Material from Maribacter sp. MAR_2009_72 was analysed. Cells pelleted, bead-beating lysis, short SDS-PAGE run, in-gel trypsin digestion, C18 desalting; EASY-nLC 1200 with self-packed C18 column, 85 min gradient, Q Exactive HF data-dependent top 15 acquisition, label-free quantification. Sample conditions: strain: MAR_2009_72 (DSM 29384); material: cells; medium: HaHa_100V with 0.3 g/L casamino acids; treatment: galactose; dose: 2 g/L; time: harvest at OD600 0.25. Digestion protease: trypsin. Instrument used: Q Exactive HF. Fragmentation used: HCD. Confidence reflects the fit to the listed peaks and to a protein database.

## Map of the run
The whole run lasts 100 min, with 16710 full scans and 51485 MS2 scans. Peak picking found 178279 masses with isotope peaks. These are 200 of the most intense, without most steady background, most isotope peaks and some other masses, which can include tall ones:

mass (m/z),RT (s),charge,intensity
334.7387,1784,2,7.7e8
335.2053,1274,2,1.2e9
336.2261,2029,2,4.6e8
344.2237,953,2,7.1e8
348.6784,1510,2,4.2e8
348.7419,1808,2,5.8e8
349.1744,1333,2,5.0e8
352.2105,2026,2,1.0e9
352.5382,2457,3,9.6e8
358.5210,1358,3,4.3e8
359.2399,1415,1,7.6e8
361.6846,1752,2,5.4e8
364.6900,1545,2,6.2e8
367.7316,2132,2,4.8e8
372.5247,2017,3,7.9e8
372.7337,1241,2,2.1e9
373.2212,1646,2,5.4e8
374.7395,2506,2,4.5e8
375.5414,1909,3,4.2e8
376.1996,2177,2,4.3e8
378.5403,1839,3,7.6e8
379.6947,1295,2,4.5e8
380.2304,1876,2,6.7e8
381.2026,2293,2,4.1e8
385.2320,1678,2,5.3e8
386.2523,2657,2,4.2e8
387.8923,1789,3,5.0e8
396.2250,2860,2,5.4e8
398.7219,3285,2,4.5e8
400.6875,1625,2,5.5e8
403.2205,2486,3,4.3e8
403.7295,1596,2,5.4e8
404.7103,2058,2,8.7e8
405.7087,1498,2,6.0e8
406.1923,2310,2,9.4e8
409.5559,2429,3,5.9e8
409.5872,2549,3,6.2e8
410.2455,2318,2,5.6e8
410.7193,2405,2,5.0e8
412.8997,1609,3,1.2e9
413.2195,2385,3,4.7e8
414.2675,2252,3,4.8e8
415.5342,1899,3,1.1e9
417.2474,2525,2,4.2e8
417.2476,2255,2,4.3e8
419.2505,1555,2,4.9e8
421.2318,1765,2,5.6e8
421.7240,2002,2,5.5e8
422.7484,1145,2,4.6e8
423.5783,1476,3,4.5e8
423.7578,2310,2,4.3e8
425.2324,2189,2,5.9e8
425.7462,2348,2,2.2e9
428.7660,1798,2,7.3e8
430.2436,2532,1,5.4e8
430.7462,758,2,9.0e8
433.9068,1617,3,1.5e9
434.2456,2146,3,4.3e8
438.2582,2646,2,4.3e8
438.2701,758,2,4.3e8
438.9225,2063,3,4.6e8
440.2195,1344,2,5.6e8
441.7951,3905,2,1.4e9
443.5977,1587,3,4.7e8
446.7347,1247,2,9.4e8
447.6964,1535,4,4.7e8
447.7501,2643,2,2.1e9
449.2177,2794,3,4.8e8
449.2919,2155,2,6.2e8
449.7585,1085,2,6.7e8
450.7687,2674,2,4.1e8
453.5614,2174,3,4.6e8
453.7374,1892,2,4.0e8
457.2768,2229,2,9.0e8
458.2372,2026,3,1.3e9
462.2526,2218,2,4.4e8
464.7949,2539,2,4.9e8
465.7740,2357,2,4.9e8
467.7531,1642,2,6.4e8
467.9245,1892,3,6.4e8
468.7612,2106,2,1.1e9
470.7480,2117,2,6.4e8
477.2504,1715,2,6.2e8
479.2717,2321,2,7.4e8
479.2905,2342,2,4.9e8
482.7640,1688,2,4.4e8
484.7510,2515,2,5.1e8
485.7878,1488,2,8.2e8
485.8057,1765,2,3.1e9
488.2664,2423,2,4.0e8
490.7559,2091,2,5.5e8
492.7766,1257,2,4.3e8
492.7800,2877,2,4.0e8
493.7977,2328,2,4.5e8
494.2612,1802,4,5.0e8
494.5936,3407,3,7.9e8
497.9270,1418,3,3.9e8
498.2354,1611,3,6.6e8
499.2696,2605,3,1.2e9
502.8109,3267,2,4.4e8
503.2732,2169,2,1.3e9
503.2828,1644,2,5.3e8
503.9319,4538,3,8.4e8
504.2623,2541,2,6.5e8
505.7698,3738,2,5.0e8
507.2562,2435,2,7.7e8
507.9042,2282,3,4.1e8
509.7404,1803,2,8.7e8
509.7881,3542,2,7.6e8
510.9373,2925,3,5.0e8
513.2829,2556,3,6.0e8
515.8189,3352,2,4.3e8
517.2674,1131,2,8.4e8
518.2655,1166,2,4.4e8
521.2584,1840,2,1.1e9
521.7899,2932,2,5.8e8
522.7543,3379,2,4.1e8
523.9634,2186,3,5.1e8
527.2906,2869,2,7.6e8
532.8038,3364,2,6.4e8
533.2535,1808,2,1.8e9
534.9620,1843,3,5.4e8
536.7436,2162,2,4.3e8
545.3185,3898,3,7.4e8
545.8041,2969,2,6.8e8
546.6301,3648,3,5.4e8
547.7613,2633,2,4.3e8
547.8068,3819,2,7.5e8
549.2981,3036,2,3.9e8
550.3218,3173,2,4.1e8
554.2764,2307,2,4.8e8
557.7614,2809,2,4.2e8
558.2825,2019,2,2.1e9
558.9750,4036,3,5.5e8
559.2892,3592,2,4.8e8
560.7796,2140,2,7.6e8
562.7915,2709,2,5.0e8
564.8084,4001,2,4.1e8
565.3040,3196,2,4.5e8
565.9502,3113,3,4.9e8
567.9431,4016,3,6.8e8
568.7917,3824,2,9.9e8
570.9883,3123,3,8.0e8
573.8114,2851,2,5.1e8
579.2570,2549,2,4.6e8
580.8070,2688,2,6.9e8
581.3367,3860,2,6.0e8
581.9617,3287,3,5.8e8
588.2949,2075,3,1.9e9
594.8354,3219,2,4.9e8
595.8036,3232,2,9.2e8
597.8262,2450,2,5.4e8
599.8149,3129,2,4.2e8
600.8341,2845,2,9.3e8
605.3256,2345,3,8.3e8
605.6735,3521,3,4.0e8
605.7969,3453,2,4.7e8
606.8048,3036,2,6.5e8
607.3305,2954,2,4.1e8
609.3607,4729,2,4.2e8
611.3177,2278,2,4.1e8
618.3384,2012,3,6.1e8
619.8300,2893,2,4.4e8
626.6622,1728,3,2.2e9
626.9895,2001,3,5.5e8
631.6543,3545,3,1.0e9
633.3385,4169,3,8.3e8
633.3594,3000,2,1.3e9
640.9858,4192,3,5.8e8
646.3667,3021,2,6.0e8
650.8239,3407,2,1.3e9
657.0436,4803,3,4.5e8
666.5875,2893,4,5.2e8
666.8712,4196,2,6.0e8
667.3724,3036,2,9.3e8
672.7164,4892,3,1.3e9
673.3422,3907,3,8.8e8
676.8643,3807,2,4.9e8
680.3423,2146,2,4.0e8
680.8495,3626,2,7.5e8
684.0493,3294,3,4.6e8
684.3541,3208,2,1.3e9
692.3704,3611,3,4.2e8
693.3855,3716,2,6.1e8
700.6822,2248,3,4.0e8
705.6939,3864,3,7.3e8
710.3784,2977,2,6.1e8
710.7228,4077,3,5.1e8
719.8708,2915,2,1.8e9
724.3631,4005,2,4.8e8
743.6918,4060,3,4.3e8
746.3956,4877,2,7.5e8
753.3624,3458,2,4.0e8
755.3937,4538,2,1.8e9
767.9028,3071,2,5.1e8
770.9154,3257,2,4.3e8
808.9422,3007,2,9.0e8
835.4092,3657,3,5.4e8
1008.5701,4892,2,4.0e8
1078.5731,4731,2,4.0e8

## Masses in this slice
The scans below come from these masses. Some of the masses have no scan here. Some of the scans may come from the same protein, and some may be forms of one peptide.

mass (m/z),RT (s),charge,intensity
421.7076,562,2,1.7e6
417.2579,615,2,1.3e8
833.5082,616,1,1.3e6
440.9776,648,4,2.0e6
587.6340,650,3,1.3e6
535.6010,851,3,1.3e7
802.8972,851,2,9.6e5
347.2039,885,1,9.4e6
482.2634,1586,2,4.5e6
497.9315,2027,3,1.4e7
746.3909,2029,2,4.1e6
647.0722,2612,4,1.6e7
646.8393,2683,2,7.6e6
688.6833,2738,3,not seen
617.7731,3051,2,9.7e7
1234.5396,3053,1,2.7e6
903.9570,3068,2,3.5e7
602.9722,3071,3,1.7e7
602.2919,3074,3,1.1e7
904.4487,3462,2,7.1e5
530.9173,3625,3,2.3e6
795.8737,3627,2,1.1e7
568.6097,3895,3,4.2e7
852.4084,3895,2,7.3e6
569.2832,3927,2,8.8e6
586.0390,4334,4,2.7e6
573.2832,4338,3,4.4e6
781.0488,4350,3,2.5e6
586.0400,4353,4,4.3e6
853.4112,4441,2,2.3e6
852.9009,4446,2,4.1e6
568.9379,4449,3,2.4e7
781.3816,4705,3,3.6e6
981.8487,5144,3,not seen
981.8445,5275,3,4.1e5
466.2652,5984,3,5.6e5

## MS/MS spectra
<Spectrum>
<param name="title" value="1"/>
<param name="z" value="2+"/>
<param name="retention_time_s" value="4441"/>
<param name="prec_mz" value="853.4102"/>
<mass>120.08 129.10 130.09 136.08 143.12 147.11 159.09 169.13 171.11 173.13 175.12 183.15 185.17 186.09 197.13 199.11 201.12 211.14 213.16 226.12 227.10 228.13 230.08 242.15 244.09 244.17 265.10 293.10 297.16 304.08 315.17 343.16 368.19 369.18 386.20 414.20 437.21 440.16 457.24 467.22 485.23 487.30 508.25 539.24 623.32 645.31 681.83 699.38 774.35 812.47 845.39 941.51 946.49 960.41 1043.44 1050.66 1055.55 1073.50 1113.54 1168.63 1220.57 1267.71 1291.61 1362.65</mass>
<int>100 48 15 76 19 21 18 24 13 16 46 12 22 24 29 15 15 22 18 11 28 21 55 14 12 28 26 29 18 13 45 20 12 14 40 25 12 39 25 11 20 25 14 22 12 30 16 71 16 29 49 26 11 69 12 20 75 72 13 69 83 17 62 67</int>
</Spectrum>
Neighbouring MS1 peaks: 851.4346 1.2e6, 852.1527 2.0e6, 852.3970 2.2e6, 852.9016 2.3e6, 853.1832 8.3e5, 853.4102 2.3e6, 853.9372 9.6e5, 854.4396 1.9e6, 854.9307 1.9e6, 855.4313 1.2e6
Identified fragments:
mz,ion
175.12,y1 +R
437.21,y3 +FD
508.25,y4 +A
645.31,y5 +H
774.35,y6 +E
845.39,y7 +A
960.41,y8 +D
1073.50,y9 +I
1220.57,y10 +F
1291.61,y11 +A
1362.65,y12 +A
681.83,y12++
230.08,b3 +N[+0.9840]GG
343.16,b4 +I
414.20,b5 +A
485.23,b6 +A
467.22,b6-H2O
315.17,a4
386.20,a5
457.24,a6
228.13,int GGI
242.15,int GIA
120.08,Imm-F
Putative peptide: N[+0.9840]GGIAAFIDAEHAFDR selected as M+1 (90%)

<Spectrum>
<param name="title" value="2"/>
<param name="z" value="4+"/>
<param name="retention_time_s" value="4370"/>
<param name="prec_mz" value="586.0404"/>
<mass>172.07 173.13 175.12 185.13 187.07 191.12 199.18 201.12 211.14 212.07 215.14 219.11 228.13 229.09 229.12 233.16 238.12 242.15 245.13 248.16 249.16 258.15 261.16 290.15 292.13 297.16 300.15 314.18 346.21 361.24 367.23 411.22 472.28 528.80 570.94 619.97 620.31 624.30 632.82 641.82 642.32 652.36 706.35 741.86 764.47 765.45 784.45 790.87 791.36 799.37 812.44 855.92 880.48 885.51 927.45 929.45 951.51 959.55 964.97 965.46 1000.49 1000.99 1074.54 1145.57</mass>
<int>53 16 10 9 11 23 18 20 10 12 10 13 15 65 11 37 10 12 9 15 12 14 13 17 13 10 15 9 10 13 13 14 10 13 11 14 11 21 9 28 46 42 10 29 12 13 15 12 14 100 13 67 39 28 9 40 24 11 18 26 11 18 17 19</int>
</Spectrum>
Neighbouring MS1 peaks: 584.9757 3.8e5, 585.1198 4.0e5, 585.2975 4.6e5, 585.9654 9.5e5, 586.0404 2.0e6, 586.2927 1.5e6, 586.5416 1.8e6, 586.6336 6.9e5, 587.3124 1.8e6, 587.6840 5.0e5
Identified fragments:
mz,ion
346.21,y3 +AQK
812.44,y6 +RFY
1074.54,y8 +FD
1145.57,y9 +A
641.82,y10++ +H
706.35,y11++ +E
741.86,y12++ +A
799.37,y13++ +D
855.92,y14++ +I
570.94,y14+++
929.45,y15++ +F
619.97,y15+++
964.97,y16++ +A
1000.49,y17++ +A
172.07,b2 +NG
229.09,b3 +G
258.15,y2-NH3
632.82,y10-H2O++
790.87,y13-NH3++
212.07,b3-NH3
185.13,int IA
187.07,int DA
191.12,int AF-CO
201.12,int ID-CO
219.11,int AF
228.13,int GGI
229.12,int ID
233.16,int FI-CO
242.15,int GIA
261.16,int FI
290.15,int AAF
300.15,int IDA
791.36,y13-NH3++ iso1
965.46,y16++ iso1
1000.99,y17++ iso1
Putative peptide: NGGIAAFIDAEHAFDRFYAQK (99%)

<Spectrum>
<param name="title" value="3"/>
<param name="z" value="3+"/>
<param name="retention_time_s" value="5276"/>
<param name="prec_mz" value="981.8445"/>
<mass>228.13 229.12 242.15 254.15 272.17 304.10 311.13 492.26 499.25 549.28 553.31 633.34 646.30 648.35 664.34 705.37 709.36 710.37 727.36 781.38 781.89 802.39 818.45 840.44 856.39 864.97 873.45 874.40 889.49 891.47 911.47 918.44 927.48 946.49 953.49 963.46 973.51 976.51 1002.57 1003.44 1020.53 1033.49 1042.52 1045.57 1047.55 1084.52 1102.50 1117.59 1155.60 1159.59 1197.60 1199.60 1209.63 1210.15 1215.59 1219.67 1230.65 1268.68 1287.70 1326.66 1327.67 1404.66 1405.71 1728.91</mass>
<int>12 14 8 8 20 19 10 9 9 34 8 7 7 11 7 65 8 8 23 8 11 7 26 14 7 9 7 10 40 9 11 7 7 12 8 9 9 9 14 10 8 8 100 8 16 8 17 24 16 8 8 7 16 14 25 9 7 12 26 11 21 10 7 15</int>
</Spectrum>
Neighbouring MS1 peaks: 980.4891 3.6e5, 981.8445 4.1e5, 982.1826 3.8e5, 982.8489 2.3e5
Identified fragments:
mz,ion
272.17,y2 +PR
492.26,y4 +GY
549.28,y5 +G
648.35,y6 +V
705.37,y7 +G
818.45,y8 +L
889.49,y9 +A
1002.57,y10 +I
1117.59,y11 +D
1287.70,y13 +GL
1728.91,y18
864.97,y18++
304.10,b3 +MGD
874.40,b9
1003.44,b10 +E
1102.50,b11 +V
1215.59,b12 +I
1268.68,y26-NH3++
856.39,b9-H2O
1197.60,b12-H2O
229.12,int VE
242.15,int ALG
499.25,int PSGSLG
Putative peptide: MGDSVVADVEVIPSGSLGLDIALGVGGYPR (99%)

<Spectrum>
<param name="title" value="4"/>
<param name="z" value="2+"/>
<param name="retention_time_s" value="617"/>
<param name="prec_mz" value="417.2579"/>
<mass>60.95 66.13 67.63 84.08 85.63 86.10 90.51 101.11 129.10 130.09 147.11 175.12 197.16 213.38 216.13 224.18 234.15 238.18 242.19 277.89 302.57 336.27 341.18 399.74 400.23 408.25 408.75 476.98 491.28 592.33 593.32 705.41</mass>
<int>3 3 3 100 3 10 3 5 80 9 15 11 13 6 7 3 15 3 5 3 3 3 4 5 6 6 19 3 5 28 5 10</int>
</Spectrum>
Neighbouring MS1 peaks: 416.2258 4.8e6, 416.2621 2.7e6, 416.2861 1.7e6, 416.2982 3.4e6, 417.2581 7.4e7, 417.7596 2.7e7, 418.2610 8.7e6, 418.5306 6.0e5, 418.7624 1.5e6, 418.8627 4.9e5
Identified fragments:
mz,ion
147.11,y1 +K
234.15,y2 +S
491.28,y5 +GSI
592.33,y6 +T
705.41,y7 +L
242.19,b2 +KL
129.10,y1-H2O
130.09,y1-NH3
216.13,y2-H2O
224.18,b2-H2O
101.11,a1
408.25,prec-H2O++
408.75,prec-NH3++
84.08,Imm-K-NH3
86.10,Imm-L/I
Putative peptide: KLTGSISK (99%)

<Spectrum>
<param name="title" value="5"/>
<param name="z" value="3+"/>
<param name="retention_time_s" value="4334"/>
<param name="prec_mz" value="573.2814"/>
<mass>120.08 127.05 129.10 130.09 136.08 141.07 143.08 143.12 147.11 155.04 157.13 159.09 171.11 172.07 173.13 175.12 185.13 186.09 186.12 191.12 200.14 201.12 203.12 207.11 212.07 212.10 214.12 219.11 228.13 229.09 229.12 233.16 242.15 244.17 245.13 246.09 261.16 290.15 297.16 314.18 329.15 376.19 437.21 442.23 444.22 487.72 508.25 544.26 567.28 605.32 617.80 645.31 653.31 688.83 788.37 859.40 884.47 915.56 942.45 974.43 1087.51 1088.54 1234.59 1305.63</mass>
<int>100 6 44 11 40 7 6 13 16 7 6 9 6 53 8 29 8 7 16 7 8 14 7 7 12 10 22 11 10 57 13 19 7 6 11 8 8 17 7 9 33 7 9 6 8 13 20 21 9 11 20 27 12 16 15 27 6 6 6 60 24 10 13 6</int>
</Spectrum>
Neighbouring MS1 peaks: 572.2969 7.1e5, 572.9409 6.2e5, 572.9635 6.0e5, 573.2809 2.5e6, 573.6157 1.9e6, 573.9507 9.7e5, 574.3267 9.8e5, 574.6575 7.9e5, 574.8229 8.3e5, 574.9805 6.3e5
Compared with scan 2, the neutral mass is about 623.31 Da lighter. Recurring here: that scan's b2 and b3. Shifted by that mass, divided by the ion's charge: that scan's y13++ to 487.72 (y8++ here), y14++ to 544.26 (y9++ here), y15++ to 617.80 (y10++ here), y16++ to 653.31 (y11++ here), y17++ to 688.83 (y12++ here).
Identified fragments:
mz,ion
175.12,y1 +R
290.15,y2 +D
437.21,y3 +F
219.11,y3++
508.25,y4 +A
645.31,y5 +H
788.37,y6 +E[+14.0157]
859.40,y7 +A
974.43,y8 +D
487.72,y8++
1087.51,y9 +I
544.26,y9++
1234.59,y10 +F
617.80,y10++
1305.63,y11 +A
653.31,y11++
688.83,y12++ +A
172.07,b2 +NG
229.09,b3 +G
155.04,b2-NH3
212.07,b3-NH3
567.28,prec-H2O+++
143.08,int AA
143.12,int GI-CO
157.13,int IA-CO
171.11,int GI
185.13,int IA
201.12,int ID-CO
228.13,int GGI
229.12,int ID
233.16,int FI-CO
242.15,int GIA
261.16,int FI
376.19,int FID
120.08,Imm-F
Putative peptide: NGGIAAFIDAE[+14.0157]HAFDR (90%)

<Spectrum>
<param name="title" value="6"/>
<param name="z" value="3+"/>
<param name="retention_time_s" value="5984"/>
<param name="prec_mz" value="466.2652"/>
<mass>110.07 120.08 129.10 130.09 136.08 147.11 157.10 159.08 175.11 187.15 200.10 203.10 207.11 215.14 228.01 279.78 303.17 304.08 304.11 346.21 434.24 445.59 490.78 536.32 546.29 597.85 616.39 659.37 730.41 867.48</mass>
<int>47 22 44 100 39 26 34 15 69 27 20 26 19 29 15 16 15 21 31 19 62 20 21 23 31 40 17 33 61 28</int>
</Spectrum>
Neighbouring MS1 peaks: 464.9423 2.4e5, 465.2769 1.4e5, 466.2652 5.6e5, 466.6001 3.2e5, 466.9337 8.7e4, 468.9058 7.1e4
Identified fragments:
mz,ion
147.11,y1 +K
346.21,y3 +AQ
546.29,y5 +AE
659.37,y6 +I
730.41,y7 +A
867.48,y8 +H
434.24,y8++
490.78,y9++ +L
597.85,y11++ +LT
203.10,b2 +TT
129.10,y1-H2O
130.09,y1-NH3
175.11,a2
187.15,int TL-CO
200.10,int AQ
215.14,int TL
110.07,Imm-H
Putative peptide: TTLTLHAIAEAQK (99%)

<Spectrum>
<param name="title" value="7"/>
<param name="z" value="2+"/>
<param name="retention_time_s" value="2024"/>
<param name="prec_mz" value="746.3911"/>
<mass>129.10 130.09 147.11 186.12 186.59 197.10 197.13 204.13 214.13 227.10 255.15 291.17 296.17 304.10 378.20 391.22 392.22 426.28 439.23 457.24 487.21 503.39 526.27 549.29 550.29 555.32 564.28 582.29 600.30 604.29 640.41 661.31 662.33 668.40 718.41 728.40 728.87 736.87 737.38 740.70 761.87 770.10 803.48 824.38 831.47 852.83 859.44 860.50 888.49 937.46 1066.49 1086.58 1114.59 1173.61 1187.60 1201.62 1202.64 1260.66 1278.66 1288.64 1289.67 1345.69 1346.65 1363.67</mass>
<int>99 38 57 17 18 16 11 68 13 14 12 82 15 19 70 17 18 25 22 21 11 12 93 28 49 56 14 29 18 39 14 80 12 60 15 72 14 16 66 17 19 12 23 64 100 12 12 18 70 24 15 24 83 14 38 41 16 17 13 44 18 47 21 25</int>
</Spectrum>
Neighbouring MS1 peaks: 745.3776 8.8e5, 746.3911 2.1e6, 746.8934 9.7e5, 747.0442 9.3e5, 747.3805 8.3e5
Identified fragments:
mz,ion
147.11,y1 +K
204.13,y2 +G
291.17,y3 +S
378.20,y4 +S
604.29,y6 +PE
661.31,y7 +G
824.38,y8 +Y
937.46,y9 +I
1066.49,y10 +E
1278.66,y12 +VI
214.13,b2 +GR
426.28,b4 +VI
555.32,b5 +E
668.40,b6 +I
831.47,b7 +Y
888.49,b8 +G
1114.59,b10 +PE
1201.62,b11 +S
1288.64,b12 +S
1345.69,b13 +G
129.10,y1-H2O
130.09,y1-NH3
186.12,y2-H2O
1260.66,y12-H2O
197.10,b2-NH3
296.17,b3-NH3
549.29,b10-NH3++
640.41,a6
803.48,a7
860.50,a8
737.38,prec-H2O++
227.10,int PE
Putative peptide: GRVIEIYGPESSGK (99%)

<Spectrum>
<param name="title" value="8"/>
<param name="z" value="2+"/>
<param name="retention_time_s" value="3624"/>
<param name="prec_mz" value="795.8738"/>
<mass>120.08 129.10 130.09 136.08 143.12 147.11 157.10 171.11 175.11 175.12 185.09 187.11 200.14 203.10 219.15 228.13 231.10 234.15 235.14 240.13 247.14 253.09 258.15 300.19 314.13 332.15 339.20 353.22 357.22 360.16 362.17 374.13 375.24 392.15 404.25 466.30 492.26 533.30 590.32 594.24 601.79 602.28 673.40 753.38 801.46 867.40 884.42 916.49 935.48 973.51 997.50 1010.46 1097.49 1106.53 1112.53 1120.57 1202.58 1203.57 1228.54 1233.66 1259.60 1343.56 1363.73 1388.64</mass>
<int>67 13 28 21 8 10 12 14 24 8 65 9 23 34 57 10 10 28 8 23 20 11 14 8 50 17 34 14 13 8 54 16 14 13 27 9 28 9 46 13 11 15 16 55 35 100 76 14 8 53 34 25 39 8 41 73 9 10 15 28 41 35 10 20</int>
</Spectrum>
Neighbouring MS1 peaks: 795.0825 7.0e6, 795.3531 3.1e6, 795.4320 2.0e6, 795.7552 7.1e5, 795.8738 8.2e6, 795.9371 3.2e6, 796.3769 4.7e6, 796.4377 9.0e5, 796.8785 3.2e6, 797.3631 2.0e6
Identified fragments:
mz,ion
147.11,y1 +K
234.15,y2 +S
404.25,y4 +GI
533.30,y5 +E
590.32,y6 +G
753.38,y7 +Y
884.42,y8 +M
997.50,y9 +I
1112.53,y10 +D
1259.60,y11 +F
1388.64,y12 +E
203.10,b2 +TT
332.15,b3 +E
594.24,b5 +FD
129.10,y1-H2O
130.09,y1-NH3
185.09,b2-H2O
314.13,b3-H2O
175.11,a2
143.12,int GI-CO
171.11,int GI
231.10,int TE
240.13,int GIS-H2O
258.15,int GIS
360.16,int DIM
374.13,int EFD-H2O
392.15,int EFD
120.08,Imm-F
136.08,Imm-Y
Putative peptide: TTEFDIMYGEGISK (99%)

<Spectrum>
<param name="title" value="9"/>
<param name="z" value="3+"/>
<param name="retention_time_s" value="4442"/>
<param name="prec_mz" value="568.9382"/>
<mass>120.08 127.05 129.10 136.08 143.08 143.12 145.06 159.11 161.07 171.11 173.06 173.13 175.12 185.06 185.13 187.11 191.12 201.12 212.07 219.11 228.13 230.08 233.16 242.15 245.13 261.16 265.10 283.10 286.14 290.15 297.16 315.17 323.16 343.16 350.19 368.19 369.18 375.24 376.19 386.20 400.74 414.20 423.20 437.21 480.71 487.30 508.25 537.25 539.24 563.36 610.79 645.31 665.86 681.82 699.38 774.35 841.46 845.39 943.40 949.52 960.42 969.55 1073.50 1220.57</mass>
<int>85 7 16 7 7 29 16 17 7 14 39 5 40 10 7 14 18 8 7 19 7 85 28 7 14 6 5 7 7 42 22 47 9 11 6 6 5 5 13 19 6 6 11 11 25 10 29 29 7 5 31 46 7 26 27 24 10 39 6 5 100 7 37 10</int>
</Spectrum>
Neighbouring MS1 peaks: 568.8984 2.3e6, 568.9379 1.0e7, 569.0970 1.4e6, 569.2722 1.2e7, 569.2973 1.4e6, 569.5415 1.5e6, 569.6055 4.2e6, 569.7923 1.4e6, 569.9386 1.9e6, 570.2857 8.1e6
Against scan 5, the neutral mass is about 13.03 Da lighter. The peaks in common include that scan's y1, y3, y3++, y4 and y5.
Identified fragments:
mz,ion
175.12,y1 +R
437.21,y3 +FD
219.11,y3++
508.25,y4 +A
645.31,y5 +H
323.16,y5++
774.35,y6 +E
845.39,y7 +A
423.20,y7++
960.42,y8 +D
480.71,y8++
1073.50,y9 +I
537.25,y9++
1220.57,y10 +F
610.79,y10++
681.82,y12++ +AA
173.06,b2 +N[+0.9840]G
230.08,b3 +G
343.16,b4 +I
414.20,b5 +A
943.40,y8-NH3
212.07,b3-H2O
145.06,a2
315.17,a4
386.20,a5
143.08,int AA
143.12,int GI-CO
171.11,int GI
185.13,int IA
228.13,int GGI
233.16,int FI-CO
242.15,int GIA
261.16,int FI
290.15,int AAF
376.19,int FID
120.08,Imm-F
Putative peptide: N[+0.9840]GGIAAFIDAEHAFDR (98%)

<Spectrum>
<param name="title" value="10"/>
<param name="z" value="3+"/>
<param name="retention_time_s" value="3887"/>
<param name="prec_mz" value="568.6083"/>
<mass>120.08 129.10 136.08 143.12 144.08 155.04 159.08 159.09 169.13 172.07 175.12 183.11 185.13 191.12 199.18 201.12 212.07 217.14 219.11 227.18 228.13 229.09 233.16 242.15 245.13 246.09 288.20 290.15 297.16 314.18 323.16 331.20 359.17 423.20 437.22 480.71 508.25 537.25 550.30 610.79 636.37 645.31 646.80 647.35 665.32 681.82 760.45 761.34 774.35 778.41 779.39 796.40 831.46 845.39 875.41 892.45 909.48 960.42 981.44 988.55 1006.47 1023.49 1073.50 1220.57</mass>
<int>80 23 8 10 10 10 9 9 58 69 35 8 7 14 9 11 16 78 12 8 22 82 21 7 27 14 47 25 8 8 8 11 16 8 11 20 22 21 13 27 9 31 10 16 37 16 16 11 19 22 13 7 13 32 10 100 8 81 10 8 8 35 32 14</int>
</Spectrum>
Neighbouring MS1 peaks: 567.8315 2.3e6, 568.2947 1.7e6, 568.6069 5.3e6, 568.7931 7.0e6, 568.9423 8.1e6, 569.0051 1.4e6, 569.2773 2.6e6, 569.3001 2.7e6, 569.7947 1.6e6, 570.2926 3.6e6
Compared with scan 9, the neutral mass is about 0.99 Da lighter. Recurring here: scan 9's y7++, y8, y8++, y9, y9++, y10, y10++ and y12++. Shifted by that mass: that scan's b2 to 172.07, b3 to 229.09.
Identified fragments:
mz,ion
175.12,y1 +R
290.15,y2 +D
437.22,y3 +F
219.11,y3++
508.25,y4 +A
645.31,y5 +H
323.16,y5++
774.35,y6 +E
845.39,y7 +A
423.20,y7++
960.42,y8 +D
480.71,y8++
1073.50,y9 +I
537.25,y9++
1220.57,y10 +F
610.79,y10++
681.82,y12++ +AA
172.07,b2 +NG
229.09,b3 +G
155.04,b2-NH3
212.07,b3-NH3
144.08,a2
185.13,int IA
228.13,int GGI
242.15,int GIA
120.08,Imm-F
Putative peptide: NGGIAAFIDAEHAFDR (99%)
Probable second peptide in the scan: IMNLDRFDI (2+), giving b2 245.13, b3 359.17, y4 550.30, y5 665.32, y6 778.41, y7 892.45, y8 1023.49

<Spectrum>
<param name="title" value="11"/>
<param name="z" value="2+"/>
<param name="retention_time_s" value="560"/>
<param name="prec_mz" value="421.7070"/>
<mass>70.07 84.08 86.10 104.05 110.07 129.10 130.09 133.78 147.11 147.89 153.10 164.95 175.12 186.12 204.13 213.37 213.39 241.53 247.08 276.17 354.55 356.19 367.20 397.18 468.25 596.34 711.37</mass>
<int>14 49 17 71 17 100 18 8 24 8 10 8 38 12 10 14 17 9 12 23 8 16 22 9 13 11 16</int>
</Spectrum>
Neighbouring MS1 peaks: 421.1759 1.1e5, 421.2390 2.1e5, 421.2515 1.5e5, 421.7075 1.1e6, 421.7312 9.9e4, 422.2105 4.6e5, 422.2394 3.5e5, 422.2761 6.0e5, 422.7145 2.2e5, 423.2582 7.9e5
Identified fragments:
mz,ion
147.11,y1 +K
204.13,y2 +G
367.20,y3 +Y
468.25,y4 +T
596.34,y5 +K
711.37,y6 +D
356.19,y6++
247.08,b2 +MD
129.10,y1-H2O
130.09,y1-NH3
186.12,y2-H2O
84.08,Imm-K-NH3
104.05,Imm-M
Putative peptide: MDKTYGK (99%)

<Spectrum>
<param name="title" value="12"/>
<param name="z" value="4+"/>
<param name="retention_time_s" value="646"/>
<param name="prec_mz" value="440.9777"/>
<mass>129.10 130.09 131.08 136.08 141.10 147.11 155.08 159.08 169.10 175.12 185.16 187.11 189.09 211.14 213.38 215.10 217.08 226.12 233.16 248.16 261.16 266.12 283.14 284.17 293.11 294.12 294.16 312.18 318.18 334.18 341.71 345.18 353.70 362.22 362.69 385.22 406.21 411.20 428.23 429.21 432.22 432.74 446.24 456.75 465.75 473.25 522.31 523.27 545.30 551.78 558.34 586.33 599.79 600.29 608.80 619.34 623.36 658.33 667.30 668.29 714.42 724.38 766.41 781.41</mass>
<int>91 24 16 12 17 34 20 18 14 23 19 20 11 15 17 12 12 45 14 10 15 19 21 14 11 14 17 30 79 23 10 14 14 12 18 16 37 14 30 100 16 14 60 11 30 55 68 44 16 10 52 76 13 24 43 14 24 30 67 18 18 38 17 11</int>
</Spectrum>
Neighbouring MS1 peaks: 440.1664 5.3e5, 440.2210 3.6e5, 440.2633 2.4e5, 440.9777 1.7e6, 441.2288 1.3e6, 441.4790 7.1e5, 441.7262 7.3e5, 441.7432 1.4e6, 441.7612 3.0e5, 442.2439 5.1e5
Identified fragments:
mz,ion
147.11,y1 +K
261.16,y2 +N
131.08,y2++
318.18,y3 +G
446.24,y4 +Q
545.30,y5 +V
345.18,b3 +RST
473.25,b4 +Q
586.33,b5 +I
465.75,b8++ +KDT
523.27,b9++ +D
551.78,b10++ +G
608.80,b11++ +N
658.33,b12++ +V
129.10,y1-H2O
130.09,y1-NH3
428.23,y4-H2O
429.21,y4-NH3
456.75,b8-H2O++
599.79,b11-H2O++
600.29,b11-NH3++
558.34,a5
189.09,int ST
217.08,int DT
Putative peptide: RSTQIKDTDGNVQGNK (99%)

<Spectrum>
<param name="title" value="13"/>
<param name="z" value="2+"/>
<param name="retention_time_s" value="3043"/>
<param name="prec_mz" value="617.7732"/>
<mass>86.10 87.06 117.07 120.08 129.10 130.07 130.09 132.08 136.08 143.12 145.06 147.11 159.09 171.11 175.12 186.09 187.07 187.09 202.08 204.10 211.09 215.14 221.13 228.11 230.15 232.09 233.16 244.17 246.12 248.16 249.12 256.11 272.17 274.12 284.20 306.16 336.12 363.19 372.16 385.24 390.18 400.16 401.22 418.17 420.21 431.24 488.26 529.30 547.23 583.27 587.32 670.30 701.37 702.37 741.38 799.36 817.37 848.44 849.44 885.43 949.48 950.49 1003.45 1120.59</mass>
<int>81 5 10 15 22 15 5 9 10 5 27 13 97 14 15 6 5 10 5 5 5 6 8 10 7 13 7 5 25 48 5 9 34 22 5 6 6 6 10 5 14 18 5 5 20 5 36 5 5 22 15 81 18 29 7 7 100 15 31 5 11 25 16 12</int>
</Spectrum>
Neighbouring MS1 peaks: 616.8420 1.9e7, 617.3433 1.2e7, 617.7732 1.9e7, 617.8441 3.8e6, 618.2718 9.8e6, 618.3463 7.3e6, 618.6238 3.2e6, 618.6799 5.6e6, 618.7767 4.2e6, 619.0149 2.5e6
Identified fragments:
mz,ion
147.11,y1 +K
248.16,y2 +T
363.19,y3 +D
420.21,y4 +G
583.27,y5 +Y
670.30,y6 +S
817.37,y7 +F
1003.45,y8 +W
145.06,b2 +SG
232.09,b3 +S
418.17,b4 +W
129.10,y1-H2O
130.09,y1-NH3
230.15,y2-H2O
799.36,y7-H2O
400.16,b4-H2O
547.23,b5-H2O
117.07,a2
204.10,a3
390.18,a4
246.12,int SW-CO
256.11,int SW-H2O
274.12,int SW
336.12,int YGD
120.08,Imm-F
136.08,Imm-Y
159.09,Imm-W
Putative peptide: SGSWFSYGDTK (99%)
Probable second peptide in the scan: IGLTFNVGANAR (2+), giving b2 171.11, y1 175.12, b3 284.20, b4 385.24, y4 431.24, y5 488.26, y6 587.32, y7 701.37, y8 848.44, y9 949.48

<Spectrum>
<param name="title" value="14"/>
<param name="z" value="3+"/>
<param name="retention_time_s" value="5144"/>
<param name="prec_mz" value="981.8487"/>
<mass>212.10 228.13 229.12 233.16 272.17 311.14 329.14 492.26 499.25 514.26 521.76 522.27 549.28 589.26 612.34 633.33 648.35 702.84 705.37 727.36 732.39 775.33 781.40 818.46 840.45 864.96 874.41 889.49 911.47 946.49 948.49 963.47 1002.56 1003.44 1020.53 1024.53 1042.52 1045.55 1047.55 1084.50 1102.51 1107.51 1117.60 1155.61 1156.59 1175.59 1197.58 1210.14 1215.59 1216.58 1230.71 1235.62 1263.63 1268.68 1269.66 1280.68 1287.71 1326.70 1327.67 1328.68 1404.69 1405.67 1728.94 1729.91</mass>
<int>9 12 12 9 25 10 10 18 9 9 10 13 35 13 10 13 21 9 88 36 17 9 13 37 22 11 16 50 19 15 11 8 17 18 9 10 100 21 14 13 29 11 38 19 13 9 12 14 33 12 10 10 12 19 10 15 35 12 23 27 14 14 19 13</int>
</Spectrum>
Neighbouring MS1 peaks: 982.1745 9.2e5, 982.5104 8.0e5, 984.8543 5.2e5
Same precursor as scan 3, but 2 min earlier. Recurring here: scan 3's y7, y8, y9, y10, y11, y13, y18 and y18++.
Identified fragments:
mz,ion
272.17,y2 +PR
492.26,y4 +GY
549.28,y5 +G
648.35,y6 +V
705.37,y7 +G
818.46,y8 +L
889.49,y9 +A
1002.56,y10 +I
1117.60,y11 +D
1287.71,y13 +GL
1728.94,y18
864.96,y18++
589.26,b6
775.33,b8 +AD
874.41,b9 +V
1003.44,b10 +E
1102.51,b11 +V
1215.59,b12 +I
1268.68,y26-NH3++
1084.50,b11-H2O
1197.58,b12-H2O
229.12,int VE
329.14,int PSGS
499.25,int PSGSLG
Putative peptide: MGDSVVADVEVIPSGSLGLDIALGVGGYPR (90%)

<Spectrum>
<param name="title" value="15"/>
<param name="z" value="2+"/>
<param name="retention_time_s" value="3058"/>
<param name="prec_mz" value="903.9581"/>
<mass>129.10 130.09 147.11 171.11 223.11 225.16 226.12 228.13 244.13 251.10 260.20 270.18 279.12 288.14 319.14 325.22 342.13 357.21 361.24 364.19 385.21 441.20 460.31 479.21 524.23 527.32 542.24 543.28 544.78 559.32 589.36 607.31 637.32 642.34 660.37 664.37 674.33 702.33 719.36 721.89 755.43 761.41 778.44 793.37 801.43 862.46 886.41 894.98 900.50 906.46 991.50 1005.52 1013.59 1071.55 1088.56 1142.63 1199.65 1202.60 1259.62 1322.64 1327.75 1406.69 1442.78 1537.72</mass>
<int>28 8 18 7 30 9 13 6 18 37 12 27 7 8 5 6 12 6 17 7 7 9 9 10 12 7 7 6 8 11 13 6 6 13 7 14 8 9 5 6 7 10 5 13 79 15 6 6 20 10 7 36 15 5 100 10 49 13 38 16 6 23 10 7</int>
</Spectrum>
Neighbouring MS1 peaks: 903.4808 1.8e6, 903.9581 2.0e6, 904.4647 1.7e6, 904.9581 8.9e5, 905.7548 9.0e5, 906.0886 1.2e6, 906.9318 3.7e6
Identified fragments:
mz,ion
147.11,y1 +K
260.20,y2 +L
559.32,y6
660.37,y7 +T
761.41,y8 +T
862.46,y9 +T
991.50,y10 +E
1088.56,y11 +P
544.78,y11++
1202.60,y12 +N
1259.62,y13 +G
1406.69,y14 +F
1537.72,y15 +M
171.11,b2 +IG
270.18,b3 +V
719.36,b7
129.10,y1-H2O
130.09,y1-NH3
702.33,b7-NH3
288.14,int GVM
319.14,int FGN
Putative peptide: IGVMFGNPETTTGGNALK (99%)
Probable second peptide in the scan: SYIDKGELVPDEVTIK (2+), giving b2 251.10, y3 361.24, b3 364.19, y4 460.31, b4 479.21, y5 589.36, b5 607.31, b7 793.37, y7 801.43, y8 900.50, b8 906.46, b9 1005.52, y9 1013.59, y10 1142.63, y11 1199.65, y12 1327.75, y13 1442.78

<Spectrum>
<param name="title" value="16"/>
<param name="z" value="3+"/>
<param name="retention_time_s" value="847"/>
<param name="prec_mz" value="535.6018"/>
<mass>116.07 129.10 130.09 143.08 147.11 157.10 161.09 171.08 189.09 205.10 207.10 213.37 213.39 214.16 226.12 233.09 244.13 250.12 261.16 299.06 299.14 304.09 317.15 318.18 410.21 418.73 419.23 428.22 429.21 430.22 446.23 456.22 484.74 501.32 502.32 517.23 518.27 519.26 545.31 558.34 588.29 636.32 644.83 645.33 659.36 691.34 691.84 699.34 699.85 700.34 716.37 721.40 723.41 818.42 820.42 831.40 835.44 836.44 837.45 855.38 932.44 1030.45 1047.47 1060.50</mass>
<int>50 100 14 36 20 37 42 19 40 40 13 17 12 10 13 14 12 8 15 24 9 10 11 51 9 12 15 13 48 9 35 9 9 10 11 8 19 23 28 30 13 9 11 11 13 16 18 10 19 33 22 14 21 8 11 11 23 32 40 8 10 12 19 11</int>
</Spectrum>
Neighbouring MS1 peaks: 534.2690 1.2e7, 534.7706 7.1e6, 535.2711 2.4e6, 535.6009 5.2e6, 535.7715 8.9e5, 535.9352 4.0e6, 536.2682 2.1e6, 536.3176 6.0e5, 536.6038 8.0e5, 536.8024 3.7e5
Against scan 12, this peptide measures about 156.10 Da lighter. Recurring here: that scan's y1, y2, y3, y4 and y5. Moved by the same mass: that scan's b3 to 189.09 (b2 here), b4 to 317.15 (b3 here), b5 to 430.22 (b4 here).
Identified fragments:
mz,ion
147.11,y1 +K
261.16,y2 +N
318.18,y3 +G
446.23,y4 +Q
545.31,y5 +V
716.37,y7 +GN
831.40,y8 +D
932.44,y9 +T
1047.47,y10 +D
588.29,y11++ +K
644.83,y12++ +I
189.09,b2 +ST
317.15,b3 +Q
430.22,b4 +I
1060.50,b10
129.10,y1-H2O
130.09,y1-NH3
244.13,y2-NH3
428.22,y4-H2O
429.21,y4-NH3
699.34,y7-NH3
1030.45,y10-NH3
636.32,y12-NH3++
699.85,y13-H2O++
700.34,y13-NH3++
171.08,b2-H2O
299.14,b3-H2O
161.09,a2
645.33,y12++ iso1
Putative peptide: STQIKDTDGNVQGNK (99%)

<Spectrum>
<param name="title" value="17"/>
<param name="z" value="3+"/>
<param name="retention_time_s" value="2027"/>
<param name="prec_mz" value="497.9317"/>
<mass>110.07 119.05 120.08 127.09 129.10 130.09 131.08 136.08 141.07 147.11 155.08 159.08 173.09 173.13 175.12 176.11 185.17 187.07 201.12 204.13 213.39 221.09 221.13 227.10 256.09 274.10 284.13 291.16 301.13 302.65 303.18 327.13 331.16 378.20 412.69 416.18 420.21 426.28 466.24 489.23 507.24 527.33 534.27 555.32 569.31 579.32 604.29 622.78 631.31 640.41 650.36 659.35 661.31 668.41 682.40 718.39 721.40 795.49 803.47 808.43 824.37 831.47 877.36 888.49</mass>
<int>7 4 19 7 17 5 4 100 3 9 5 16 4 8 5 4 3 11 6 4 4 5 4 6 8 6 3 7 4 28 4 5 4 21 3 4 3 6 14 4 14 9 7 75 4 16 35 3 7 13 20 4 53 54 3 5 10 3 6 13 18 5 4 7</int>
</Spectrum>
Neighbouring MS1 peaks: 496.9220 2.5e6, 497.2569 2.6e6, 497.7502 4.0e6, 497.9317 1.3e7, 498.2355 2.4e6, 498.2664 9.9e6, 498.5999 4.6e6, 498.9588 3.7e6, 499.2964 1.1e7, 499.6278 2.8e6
The same neutral mass as scan 7, in a different charge state and at about the same time. Shared peaks include that scan's b8, y1, y2, y3, y4, y6, y7 and y8.
Identified fragments:
mz,ion
147.11,y1 +K
204.13,y2 +G
291.16,y3 +S
378.20,y4 +S
507.24,y5 +E
604.29,y6 +P
302.65,y6++
661.31,y7 +G
331.16,y7++
824.37,y8 +Y
412.69,y8++
426.28,b4
555.32,b5 +E
668.41,b6 +I
831.47,b7 +Y
888.49,b8 +G
129.10,y1-H2O
130.09,y1-NH3
489.23,y5-H2O
631.31,y12-NH3++
527.33,a5
640.41,a6
803.47,a7
127.09,int GP-CO
155.08,int GP
221.09,int YG
227.10,int PE
284.13,int GPE
136.08,Imm-Y
Putative peptide: GRVIEIYGPESSGK (99%)
Probable second peptide in the scan: DASAAIYGAR (2+), giving y1 175.12, b2 187.07, b3 274.10, y3 303.18, b5 416.18, y4 466.24, y5 579.32, y6 650.36, y7 721.40, y8 808.43

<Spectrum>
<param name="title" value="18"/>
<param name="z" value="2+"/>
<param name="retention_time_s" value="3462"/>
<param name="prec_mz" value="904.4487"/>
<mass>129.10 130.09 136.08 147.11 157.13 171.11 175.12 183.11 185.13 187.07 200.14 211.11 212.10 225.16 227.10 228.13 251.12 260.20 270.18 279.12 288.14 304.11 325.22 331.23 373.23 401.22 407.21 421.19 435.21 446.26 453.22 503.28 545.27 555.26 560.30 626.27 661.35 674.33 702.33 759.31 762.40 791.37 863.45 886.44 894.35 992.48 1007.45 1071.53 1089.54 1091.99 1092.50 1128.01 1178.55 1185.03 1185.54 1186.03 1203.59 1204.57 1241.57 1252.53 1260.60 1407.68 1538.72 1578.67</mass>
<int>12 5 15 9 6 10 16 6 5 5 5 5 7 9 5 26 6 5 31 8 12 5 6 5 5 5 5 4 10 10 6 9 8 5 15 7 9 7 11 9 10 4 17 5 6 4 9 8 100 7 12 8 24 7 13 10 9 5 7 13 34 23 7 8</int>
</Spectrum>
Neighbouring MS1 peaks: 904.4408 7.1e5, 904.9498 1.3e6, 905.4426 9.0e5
Against scan 15, the neutral mass is about 0.98 Da heavier. Recurring here: scan 15's b2, b3, y1 and y2. Shifted by that mass: that scan's y6 to 560.30, y7 to 661.35, y8 to 762.40, y9 to 863.45, y10 to 992.48.
Identified fragments:
mz,ion
147.11,y1 +K
260.20,y2 +L
331.23,y3 +A
446.26,y4 +N[+0.9840]
503.28,y5 +G
560.30,y6 +G
661.35,y7 +T
762.40,y8 +T
863.45,y9 +T
992.48,y10 +E
1089.54,y11 +P
545.27,y11++
1203.59,y12 +N
1260.60,y13 +G
1407.68,y14 +F
1538.72,y15 +M
171.11,b2 +IG
270.18,b3 +V
401.22,b4 +M
129.10,y1-H2O
130.09,y1-NH3
1071.53,y11-H2O
702.33,b7-NH3
373.23,a4
157.13,int AL-CO
185.13,int AL
187.07,int N[+0.9840]A
212.10,int NP
227.10,int PE
251.12,int MF-CO
279.12,int MF
288.14,int GVM
435.21,int GVMF
Putative peptide: IGVMFGNPETTTGGN[+0.9840]ALK (99%)

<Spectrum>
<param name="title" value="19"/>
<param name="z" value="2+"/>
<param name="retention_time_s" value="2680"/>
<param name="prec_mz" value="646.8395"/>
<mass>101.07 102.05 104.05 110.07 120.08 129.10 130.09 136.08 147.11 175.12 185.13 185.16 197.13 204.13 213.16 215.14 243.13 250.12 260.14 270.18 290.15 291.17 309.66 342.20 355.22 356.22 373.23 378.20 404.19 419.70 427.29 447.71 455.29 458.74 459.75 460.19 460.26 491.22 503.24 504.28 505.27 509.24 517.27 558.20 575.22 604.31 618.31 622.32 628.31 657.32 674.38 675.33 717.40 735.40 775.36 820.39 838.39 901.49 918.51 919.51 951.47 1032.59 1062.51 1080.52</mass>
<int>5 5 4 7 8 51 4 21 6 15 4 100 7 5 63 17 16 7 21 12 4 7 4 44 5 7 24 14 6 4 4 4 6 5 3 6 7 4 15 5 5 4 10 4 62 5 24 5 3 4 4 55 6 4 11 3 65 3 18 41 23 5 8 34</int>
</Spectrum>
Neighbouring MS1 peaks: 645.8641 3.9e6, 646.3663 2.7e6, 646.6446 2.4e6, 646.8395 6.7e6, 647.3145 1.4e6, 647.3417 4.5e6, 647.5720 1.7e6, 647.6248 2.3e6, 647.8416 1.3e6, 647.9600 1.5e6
Relative to scan 7, this peptide measures about 199.10 Da lighter. Shared peaks include that scan's y1, y2, y3 and y4.
Identified fragments:
mz,ion
147.11,y1 +K
204.13,y2 +G
291.17,y3 +S
378.20,y4 +S
618.31,y6 +PE[+14.0157]
309.66,y6++
675.33,y7 +G
838.39,y8 +Y
419.70,y8++
951.47,y9 +I
1080.52,y10 +E
213.16,b2 +VI
342.20,b3 +E
455.29,b4 +I
129.10,y1-H2O
130.09,y1-NH3
657.32,y7-H2O
820.39,y8-H2O
1062.51,y10-H2O
185.16,a2
427.29,a4
215.14,int IE-CO
243.13,int IE
356.22,int IEI
102.05,Imm-E
136.08,Imm-Y
Putative peptide: VIEIYGPE[+14.0157]SSGK (90%)

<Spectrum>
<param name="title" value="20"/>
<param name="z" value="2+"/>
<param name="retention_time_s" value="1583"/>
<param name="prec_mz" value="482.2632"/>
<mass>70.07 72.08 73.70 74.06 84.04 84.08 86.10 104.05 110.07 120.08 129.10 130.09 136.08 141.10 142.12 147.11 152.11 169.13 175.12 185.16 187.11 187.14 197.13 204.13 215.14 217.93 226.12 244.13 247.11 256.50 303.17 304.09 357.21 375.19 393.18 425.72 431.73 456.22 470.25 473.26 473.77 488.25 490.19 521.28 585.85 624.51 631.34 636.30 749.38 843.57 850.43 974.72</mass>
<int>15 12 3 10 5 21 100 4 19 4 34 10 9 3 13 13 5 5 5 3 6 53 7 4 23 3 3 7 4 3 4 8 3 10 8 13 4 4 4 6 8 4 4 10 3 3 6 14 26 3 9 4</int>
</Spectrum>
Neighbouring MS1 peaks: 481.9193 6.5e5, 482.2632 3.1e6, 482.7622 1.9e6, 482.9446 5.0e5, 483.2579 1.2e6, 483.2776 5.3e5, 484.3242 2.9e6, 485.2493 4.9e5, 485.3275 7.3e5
Identified fragments:
mz,ion
147.11,y1 +K
393.18,y3 +MD
521.28,y4 +K
636.30,y5 +D
749.38,y6 +L
850.43,y7 +T
425.72,y7++
215.14,b2 +LT
129.10,y1-H2O
130.09,y1-NH3
244.13,y2-H2O
197.13,b2-H2O
187.14,a2
473.26,prec-H2O++
357.21,int LDK
488.25,int LDKM
490.19,int DKMD
74.06,Imm-T
84.08,Imm-K-NH3
86.10,Imm-L/I
104.05,Imm-M
Putative peptide: LTLDKMDK (99%)

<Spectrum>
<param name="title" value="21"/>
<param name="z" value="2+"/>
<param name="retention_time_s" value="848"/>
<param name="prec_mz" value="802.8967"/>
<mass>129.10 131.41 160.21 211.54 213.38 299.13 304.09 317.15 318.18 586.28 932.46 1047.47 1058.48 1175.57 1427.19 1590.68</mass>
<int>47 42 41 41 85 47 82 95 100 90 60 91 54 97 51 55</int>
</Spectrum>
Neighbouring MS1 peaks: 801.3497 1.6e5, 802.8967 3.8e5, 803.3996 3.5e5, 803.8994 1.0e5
The same neutral mass as scan 16, at another charge and at about the same time. Shared peaks include that scan's b3, y3 and y10.
Identified fragments:
mz,ion
318.18,y3 +GNK
1047.47,y10
1175.57,y11 +K
317.15,b3 +STQ
129.10,y1-H2O
299.13,b3-H2O
Putative peptide: STQIKDTDGNVQGNK (90%)

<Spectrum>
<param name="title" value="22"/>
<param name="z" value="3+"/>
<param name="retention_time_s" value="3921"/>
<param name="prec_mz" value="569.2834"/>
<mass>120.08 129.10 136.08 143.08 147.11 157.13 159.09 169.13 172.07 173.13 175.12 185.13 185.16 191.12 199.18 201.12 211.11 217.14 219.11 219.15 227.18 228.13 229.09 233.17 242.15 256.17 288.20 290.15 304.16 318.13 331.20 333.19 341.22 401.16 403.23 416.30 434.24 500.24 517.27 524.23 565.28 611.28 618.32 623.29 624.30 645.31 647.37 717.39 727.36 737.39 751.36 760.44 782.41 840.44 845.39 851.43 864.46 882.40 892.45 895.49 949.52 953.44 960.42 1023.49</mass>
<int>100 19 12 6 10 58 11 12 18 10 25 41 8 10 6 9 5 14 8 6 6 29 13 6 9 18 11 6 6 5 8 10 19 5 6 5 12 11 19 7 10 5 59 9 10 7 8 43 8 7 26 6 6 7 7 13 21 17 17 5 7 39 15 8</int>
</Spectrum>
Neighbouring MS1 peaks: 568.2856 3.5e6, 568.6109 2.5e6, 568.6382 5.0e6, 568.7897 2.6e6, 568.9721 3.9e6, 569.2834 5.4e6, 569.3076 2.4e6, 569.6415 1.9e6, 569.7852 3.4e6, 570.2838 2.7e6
Identified fragments:
mz,ion
175.12,y1 +R
219.11,y3++ +FD
645.31,y5 +HA
845.39,y7 +AE
960.42,y8 +D
172.07,b2 +NG
229.09,b3 +G
228.13,int GGI
242.15,int GIA
256.17,int IAA
403.23,int IAAF
120.08,Imm-F
Putative peptide: NGGIAAFIDAEHAFDR selected as M+2 (60%)

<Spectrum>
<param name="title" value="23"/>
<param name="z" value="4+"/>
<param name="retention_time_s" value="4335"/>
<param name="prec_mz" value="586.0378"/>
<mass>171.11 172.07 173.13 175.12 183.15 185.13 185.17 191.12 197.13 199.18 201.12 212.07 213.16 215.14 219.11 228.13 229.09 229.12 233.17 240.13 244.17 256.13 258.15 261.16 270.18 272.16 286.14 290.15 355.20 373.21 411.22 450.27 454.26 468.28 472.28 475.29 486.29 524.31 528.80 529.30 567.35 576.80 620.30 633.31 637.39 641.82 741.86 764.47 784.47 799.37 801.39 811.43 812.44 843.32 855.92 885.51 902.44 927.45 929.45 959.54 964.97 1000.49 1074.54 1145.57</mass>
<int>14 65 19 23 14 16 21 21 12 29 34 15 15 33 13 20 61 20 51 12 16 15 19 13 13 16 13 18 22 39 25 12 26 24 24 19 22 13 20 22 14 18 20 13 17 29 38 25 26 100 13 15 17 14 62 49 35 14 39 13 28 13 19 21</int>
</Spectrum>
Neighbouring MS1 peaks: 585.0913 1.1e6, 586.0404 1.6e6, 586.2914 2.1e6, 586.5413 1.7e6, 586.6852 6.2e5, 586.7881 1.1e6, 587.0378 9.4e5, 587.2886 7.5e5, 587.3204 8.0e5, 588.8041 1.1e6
The same precursor as scan 2. The peaks in common include that scan's y9, y10++, y12++, y13++, y14++, y15++, y16++ and y17++.
Identified fragments:
mz,ion
812.44,y6
1074.54,y8 +FD
1145.57,y9 +A
641.82,y10++ +H
741.86,y12++ +AE
799.37,y13++ +D
855.92,y14++ +I
929.45,y15++ +F
964.97,y16++ +A
1000.49,y17++ +A
172.07,b2 +NG
229.09,b3 +G
258.15,y2-NH3
633.31,y10-NH3++
212.07,b3-NH3
228.13,int GGI
290.15,int AAF
Putative peptide: NGGIAAFIDAEHAFDRFYAQK (99%)

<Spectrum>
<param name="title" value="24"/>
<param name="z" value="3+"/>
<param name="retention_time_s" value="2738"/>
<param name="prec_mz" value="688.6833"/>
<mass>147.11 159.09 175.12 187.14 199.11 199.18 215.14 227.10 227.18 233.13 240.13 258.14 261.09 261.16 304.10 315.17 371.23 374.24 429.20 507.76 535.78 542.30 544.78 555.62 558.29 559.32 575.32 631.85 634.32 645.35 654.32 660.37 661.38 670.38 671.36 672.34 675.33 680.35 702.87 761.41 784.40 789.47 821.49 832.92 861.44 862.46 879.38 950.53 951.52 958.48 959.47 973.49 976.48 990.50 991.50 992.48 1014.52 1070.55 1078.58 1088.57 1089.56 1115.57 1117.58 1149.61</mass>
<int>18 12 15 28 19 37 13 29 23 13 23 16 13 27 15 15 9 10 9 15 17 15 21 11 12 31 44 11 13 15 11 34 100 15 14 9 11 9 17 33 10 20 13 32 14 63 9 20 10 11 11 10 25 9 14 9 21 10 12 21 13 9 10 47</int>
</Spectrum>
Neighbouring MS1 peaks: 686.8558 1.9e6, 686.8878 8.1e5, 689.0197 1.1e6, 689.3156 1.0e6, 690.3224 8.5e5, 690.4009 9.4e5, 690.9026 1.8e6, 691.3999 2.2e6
Relative to scan 15, this peptide measures about 257.13 Da heavier. Recurring here: scan 15's y1, y6, y7, y8, y10, y11 and y11++. Moved by the same mass: scan 15's b7 to 976.48 (b9 here).
Identified fragments:
mz,ion
147.11,y1 +K
559.32,y6
660.37,y7 +T
761.41,y8 +T
991.50,y10 +ET
1088.57,y11 +P
544.78,y11++
258.14,b2 +EK
371.23,b3 +I
862.46,b8
976.48,b9 +N
959.47,b19++
542.30,y6-NH3
973.49,y10-H2O
1070.55,y11-H2O
535.78,y11-H2O++
240.13,b2-H2O
958.48,b9-H2O
Putative peptide: EKIGVMFGNPETTTGGNALK (90%)

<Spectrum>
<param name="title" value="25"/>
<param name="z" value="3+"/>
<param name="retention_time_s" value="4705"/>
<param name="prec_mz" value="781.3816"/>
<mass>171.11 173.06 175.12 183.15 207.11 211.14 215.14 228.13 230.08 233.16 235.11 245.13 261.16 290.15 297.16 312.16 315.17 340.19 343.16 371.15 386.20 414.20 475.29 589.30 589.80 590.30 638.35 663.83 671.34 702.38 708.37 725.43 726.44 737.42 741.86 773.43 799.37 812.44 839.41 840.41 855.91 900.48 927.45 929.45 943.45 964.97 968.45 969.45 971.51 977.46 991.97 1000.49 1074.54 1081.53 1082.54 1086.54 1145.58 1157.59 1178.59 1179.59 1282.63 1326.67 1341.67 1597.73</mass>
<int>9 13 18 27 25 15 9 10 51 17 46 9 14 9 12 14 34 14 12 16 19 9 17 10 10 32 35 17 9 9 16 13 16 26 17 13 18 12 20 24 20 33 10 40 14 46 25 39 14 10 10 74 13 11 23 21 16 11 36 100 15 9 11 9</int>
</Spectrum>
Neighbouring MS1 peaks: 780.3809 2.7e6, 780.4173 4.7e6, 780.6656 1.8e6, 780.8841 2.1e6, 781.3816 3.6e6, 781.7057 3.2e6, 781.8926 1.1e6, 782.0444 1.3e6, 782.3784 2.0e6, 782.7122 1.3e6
Against scan 2, the neutral mass is about 0.99 Da heavier. The peaks in common include that scan's y8, y9, y12++, y13++, y14++, y15++, y16++ and y17++. Moved by the same mass: scan 2's b3 to 230.08.
Identified fragments:
mz,ion
812.44,y6
1074.54,y8 +FD
1145.58,y9 +A
1282.63,y10 +H
741.86,y12++ +AE
1597.73,y13 +D
799.37,y13++
855.91,y14++ +I
929.45,y15++ +F
964.97,y16++ +A
1000.49,y17++ +A
173.06,b2 +N[+0.9840]G
230.08,b3 +G
343.16,b4 +I
414.20,b5 +A
991.97,y17-NH3++
315.17,a4
386.20,a5
228.13,int GGI
290.15,int AAF
Putative peptide: N[+0.9840]GGIAAFIDAEHAFDRFYAQK (95%)

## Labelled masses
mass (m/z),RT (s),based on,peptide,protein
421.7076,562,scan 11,MDKTYGK,recA
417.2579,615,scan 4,KLTGSISK,recA
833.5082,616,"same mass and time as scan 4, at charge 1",KLTGSISK,recA
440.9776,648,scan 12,RSTQIKDTDGNVQGNK,recA
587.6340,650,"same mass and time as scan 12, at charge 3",RSTQIKDTDGNVQGNK,recA
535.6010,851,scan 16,STQIKDTDGNVQGNK,recA
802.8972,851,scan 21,STQIKDTDGNVQGNK,recA
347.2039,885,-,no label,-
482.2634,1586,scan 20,LTLDKMDK,recA
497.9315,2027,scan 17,GRVIEIYGPESSGK,recA
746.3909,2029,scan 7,GRVIEIYGPESSGK,recA
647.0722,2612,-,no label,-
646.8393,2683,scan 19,VIEIYGPE[+14.0157]SSGK,recA
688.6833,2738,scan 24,EKIGVMFGNPETTTGGNALK,recA
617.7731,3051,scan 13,SGSWFSYGDTK,recA
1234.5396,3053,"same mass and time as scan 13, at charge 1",SGSWFSYGDTK,recA
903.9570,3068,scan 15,IGVMFGNPETTTGGNALK,recA
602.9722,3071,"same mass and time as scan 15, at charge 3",IGVMFGNPETTTGGNALK,recA
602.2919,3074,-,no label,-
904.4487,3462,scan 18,IGVMFGNPETTTGGN[+0.9840]ALK,recA
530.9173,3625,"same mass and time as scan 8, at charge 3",TTEFDIMYGEGISK,recA
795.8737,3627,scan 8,TTEFDIMYGEGISK,recA
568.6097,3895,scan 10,NGGIAAFIDAEHAFDR,recA
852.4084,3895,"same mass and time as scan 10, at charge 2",NGGIAAFIDAEHAFDR,recA
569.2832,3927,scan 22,NGGIAAFIDAEHAFDR selected as M+2 (uncertain),"recA, if the peptide is right"
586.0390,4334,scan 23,NGGIAAFIDAEHAFDRFYAQK,recA
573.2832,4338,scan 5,NGGIAAFIDAE[+14.0157]HAFDR,recA
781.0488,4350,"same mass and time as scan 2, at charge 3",NGGIAAFIDAEHAFDRFYAQK,recA
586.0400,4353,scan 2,NGGIAAFIDAEHAFDRFYAQK,recA
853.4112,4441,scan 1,N[+0.9840]GGIAAFIDAEHAFDR selected as M+1,recA
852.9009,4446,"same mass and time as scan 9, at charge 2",N[+0.9840]GGIAAFIDAEHAFDR,recA
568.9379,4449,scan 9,N[+0.9840]GGIAAFIDAEHAFDR,recA
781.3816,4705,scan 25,N[+0.9840]GGIAAFIDAEHAFDRFYAQK,recA
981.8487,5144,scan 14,MGDSVVADVEVIPSGSLGLDIALGVGGYPR,recA
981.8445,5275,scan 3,MGDSVVADVEVIPSGSLGLDIALGVGGYPR,recA
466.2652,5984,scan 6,TTLTLHAIAEAQK,recA

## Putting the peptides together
- Scans 1, 2, 3, 4, 5, 6, 7, 8, 9, 10, 11, 12, 13, 14, 15, 16, 17, 18, 19, 20, 21, 23, 24 and 25: 15 peptides of Protein RecA (recA, A0A1H4LBG6, Maribacter dokdonensis). These scans cover residues 14-25, 31-108, 179-186, 199-218, 229-244, 260-273 and 290-300 of its 335 residues. Scan 22 may belong here too.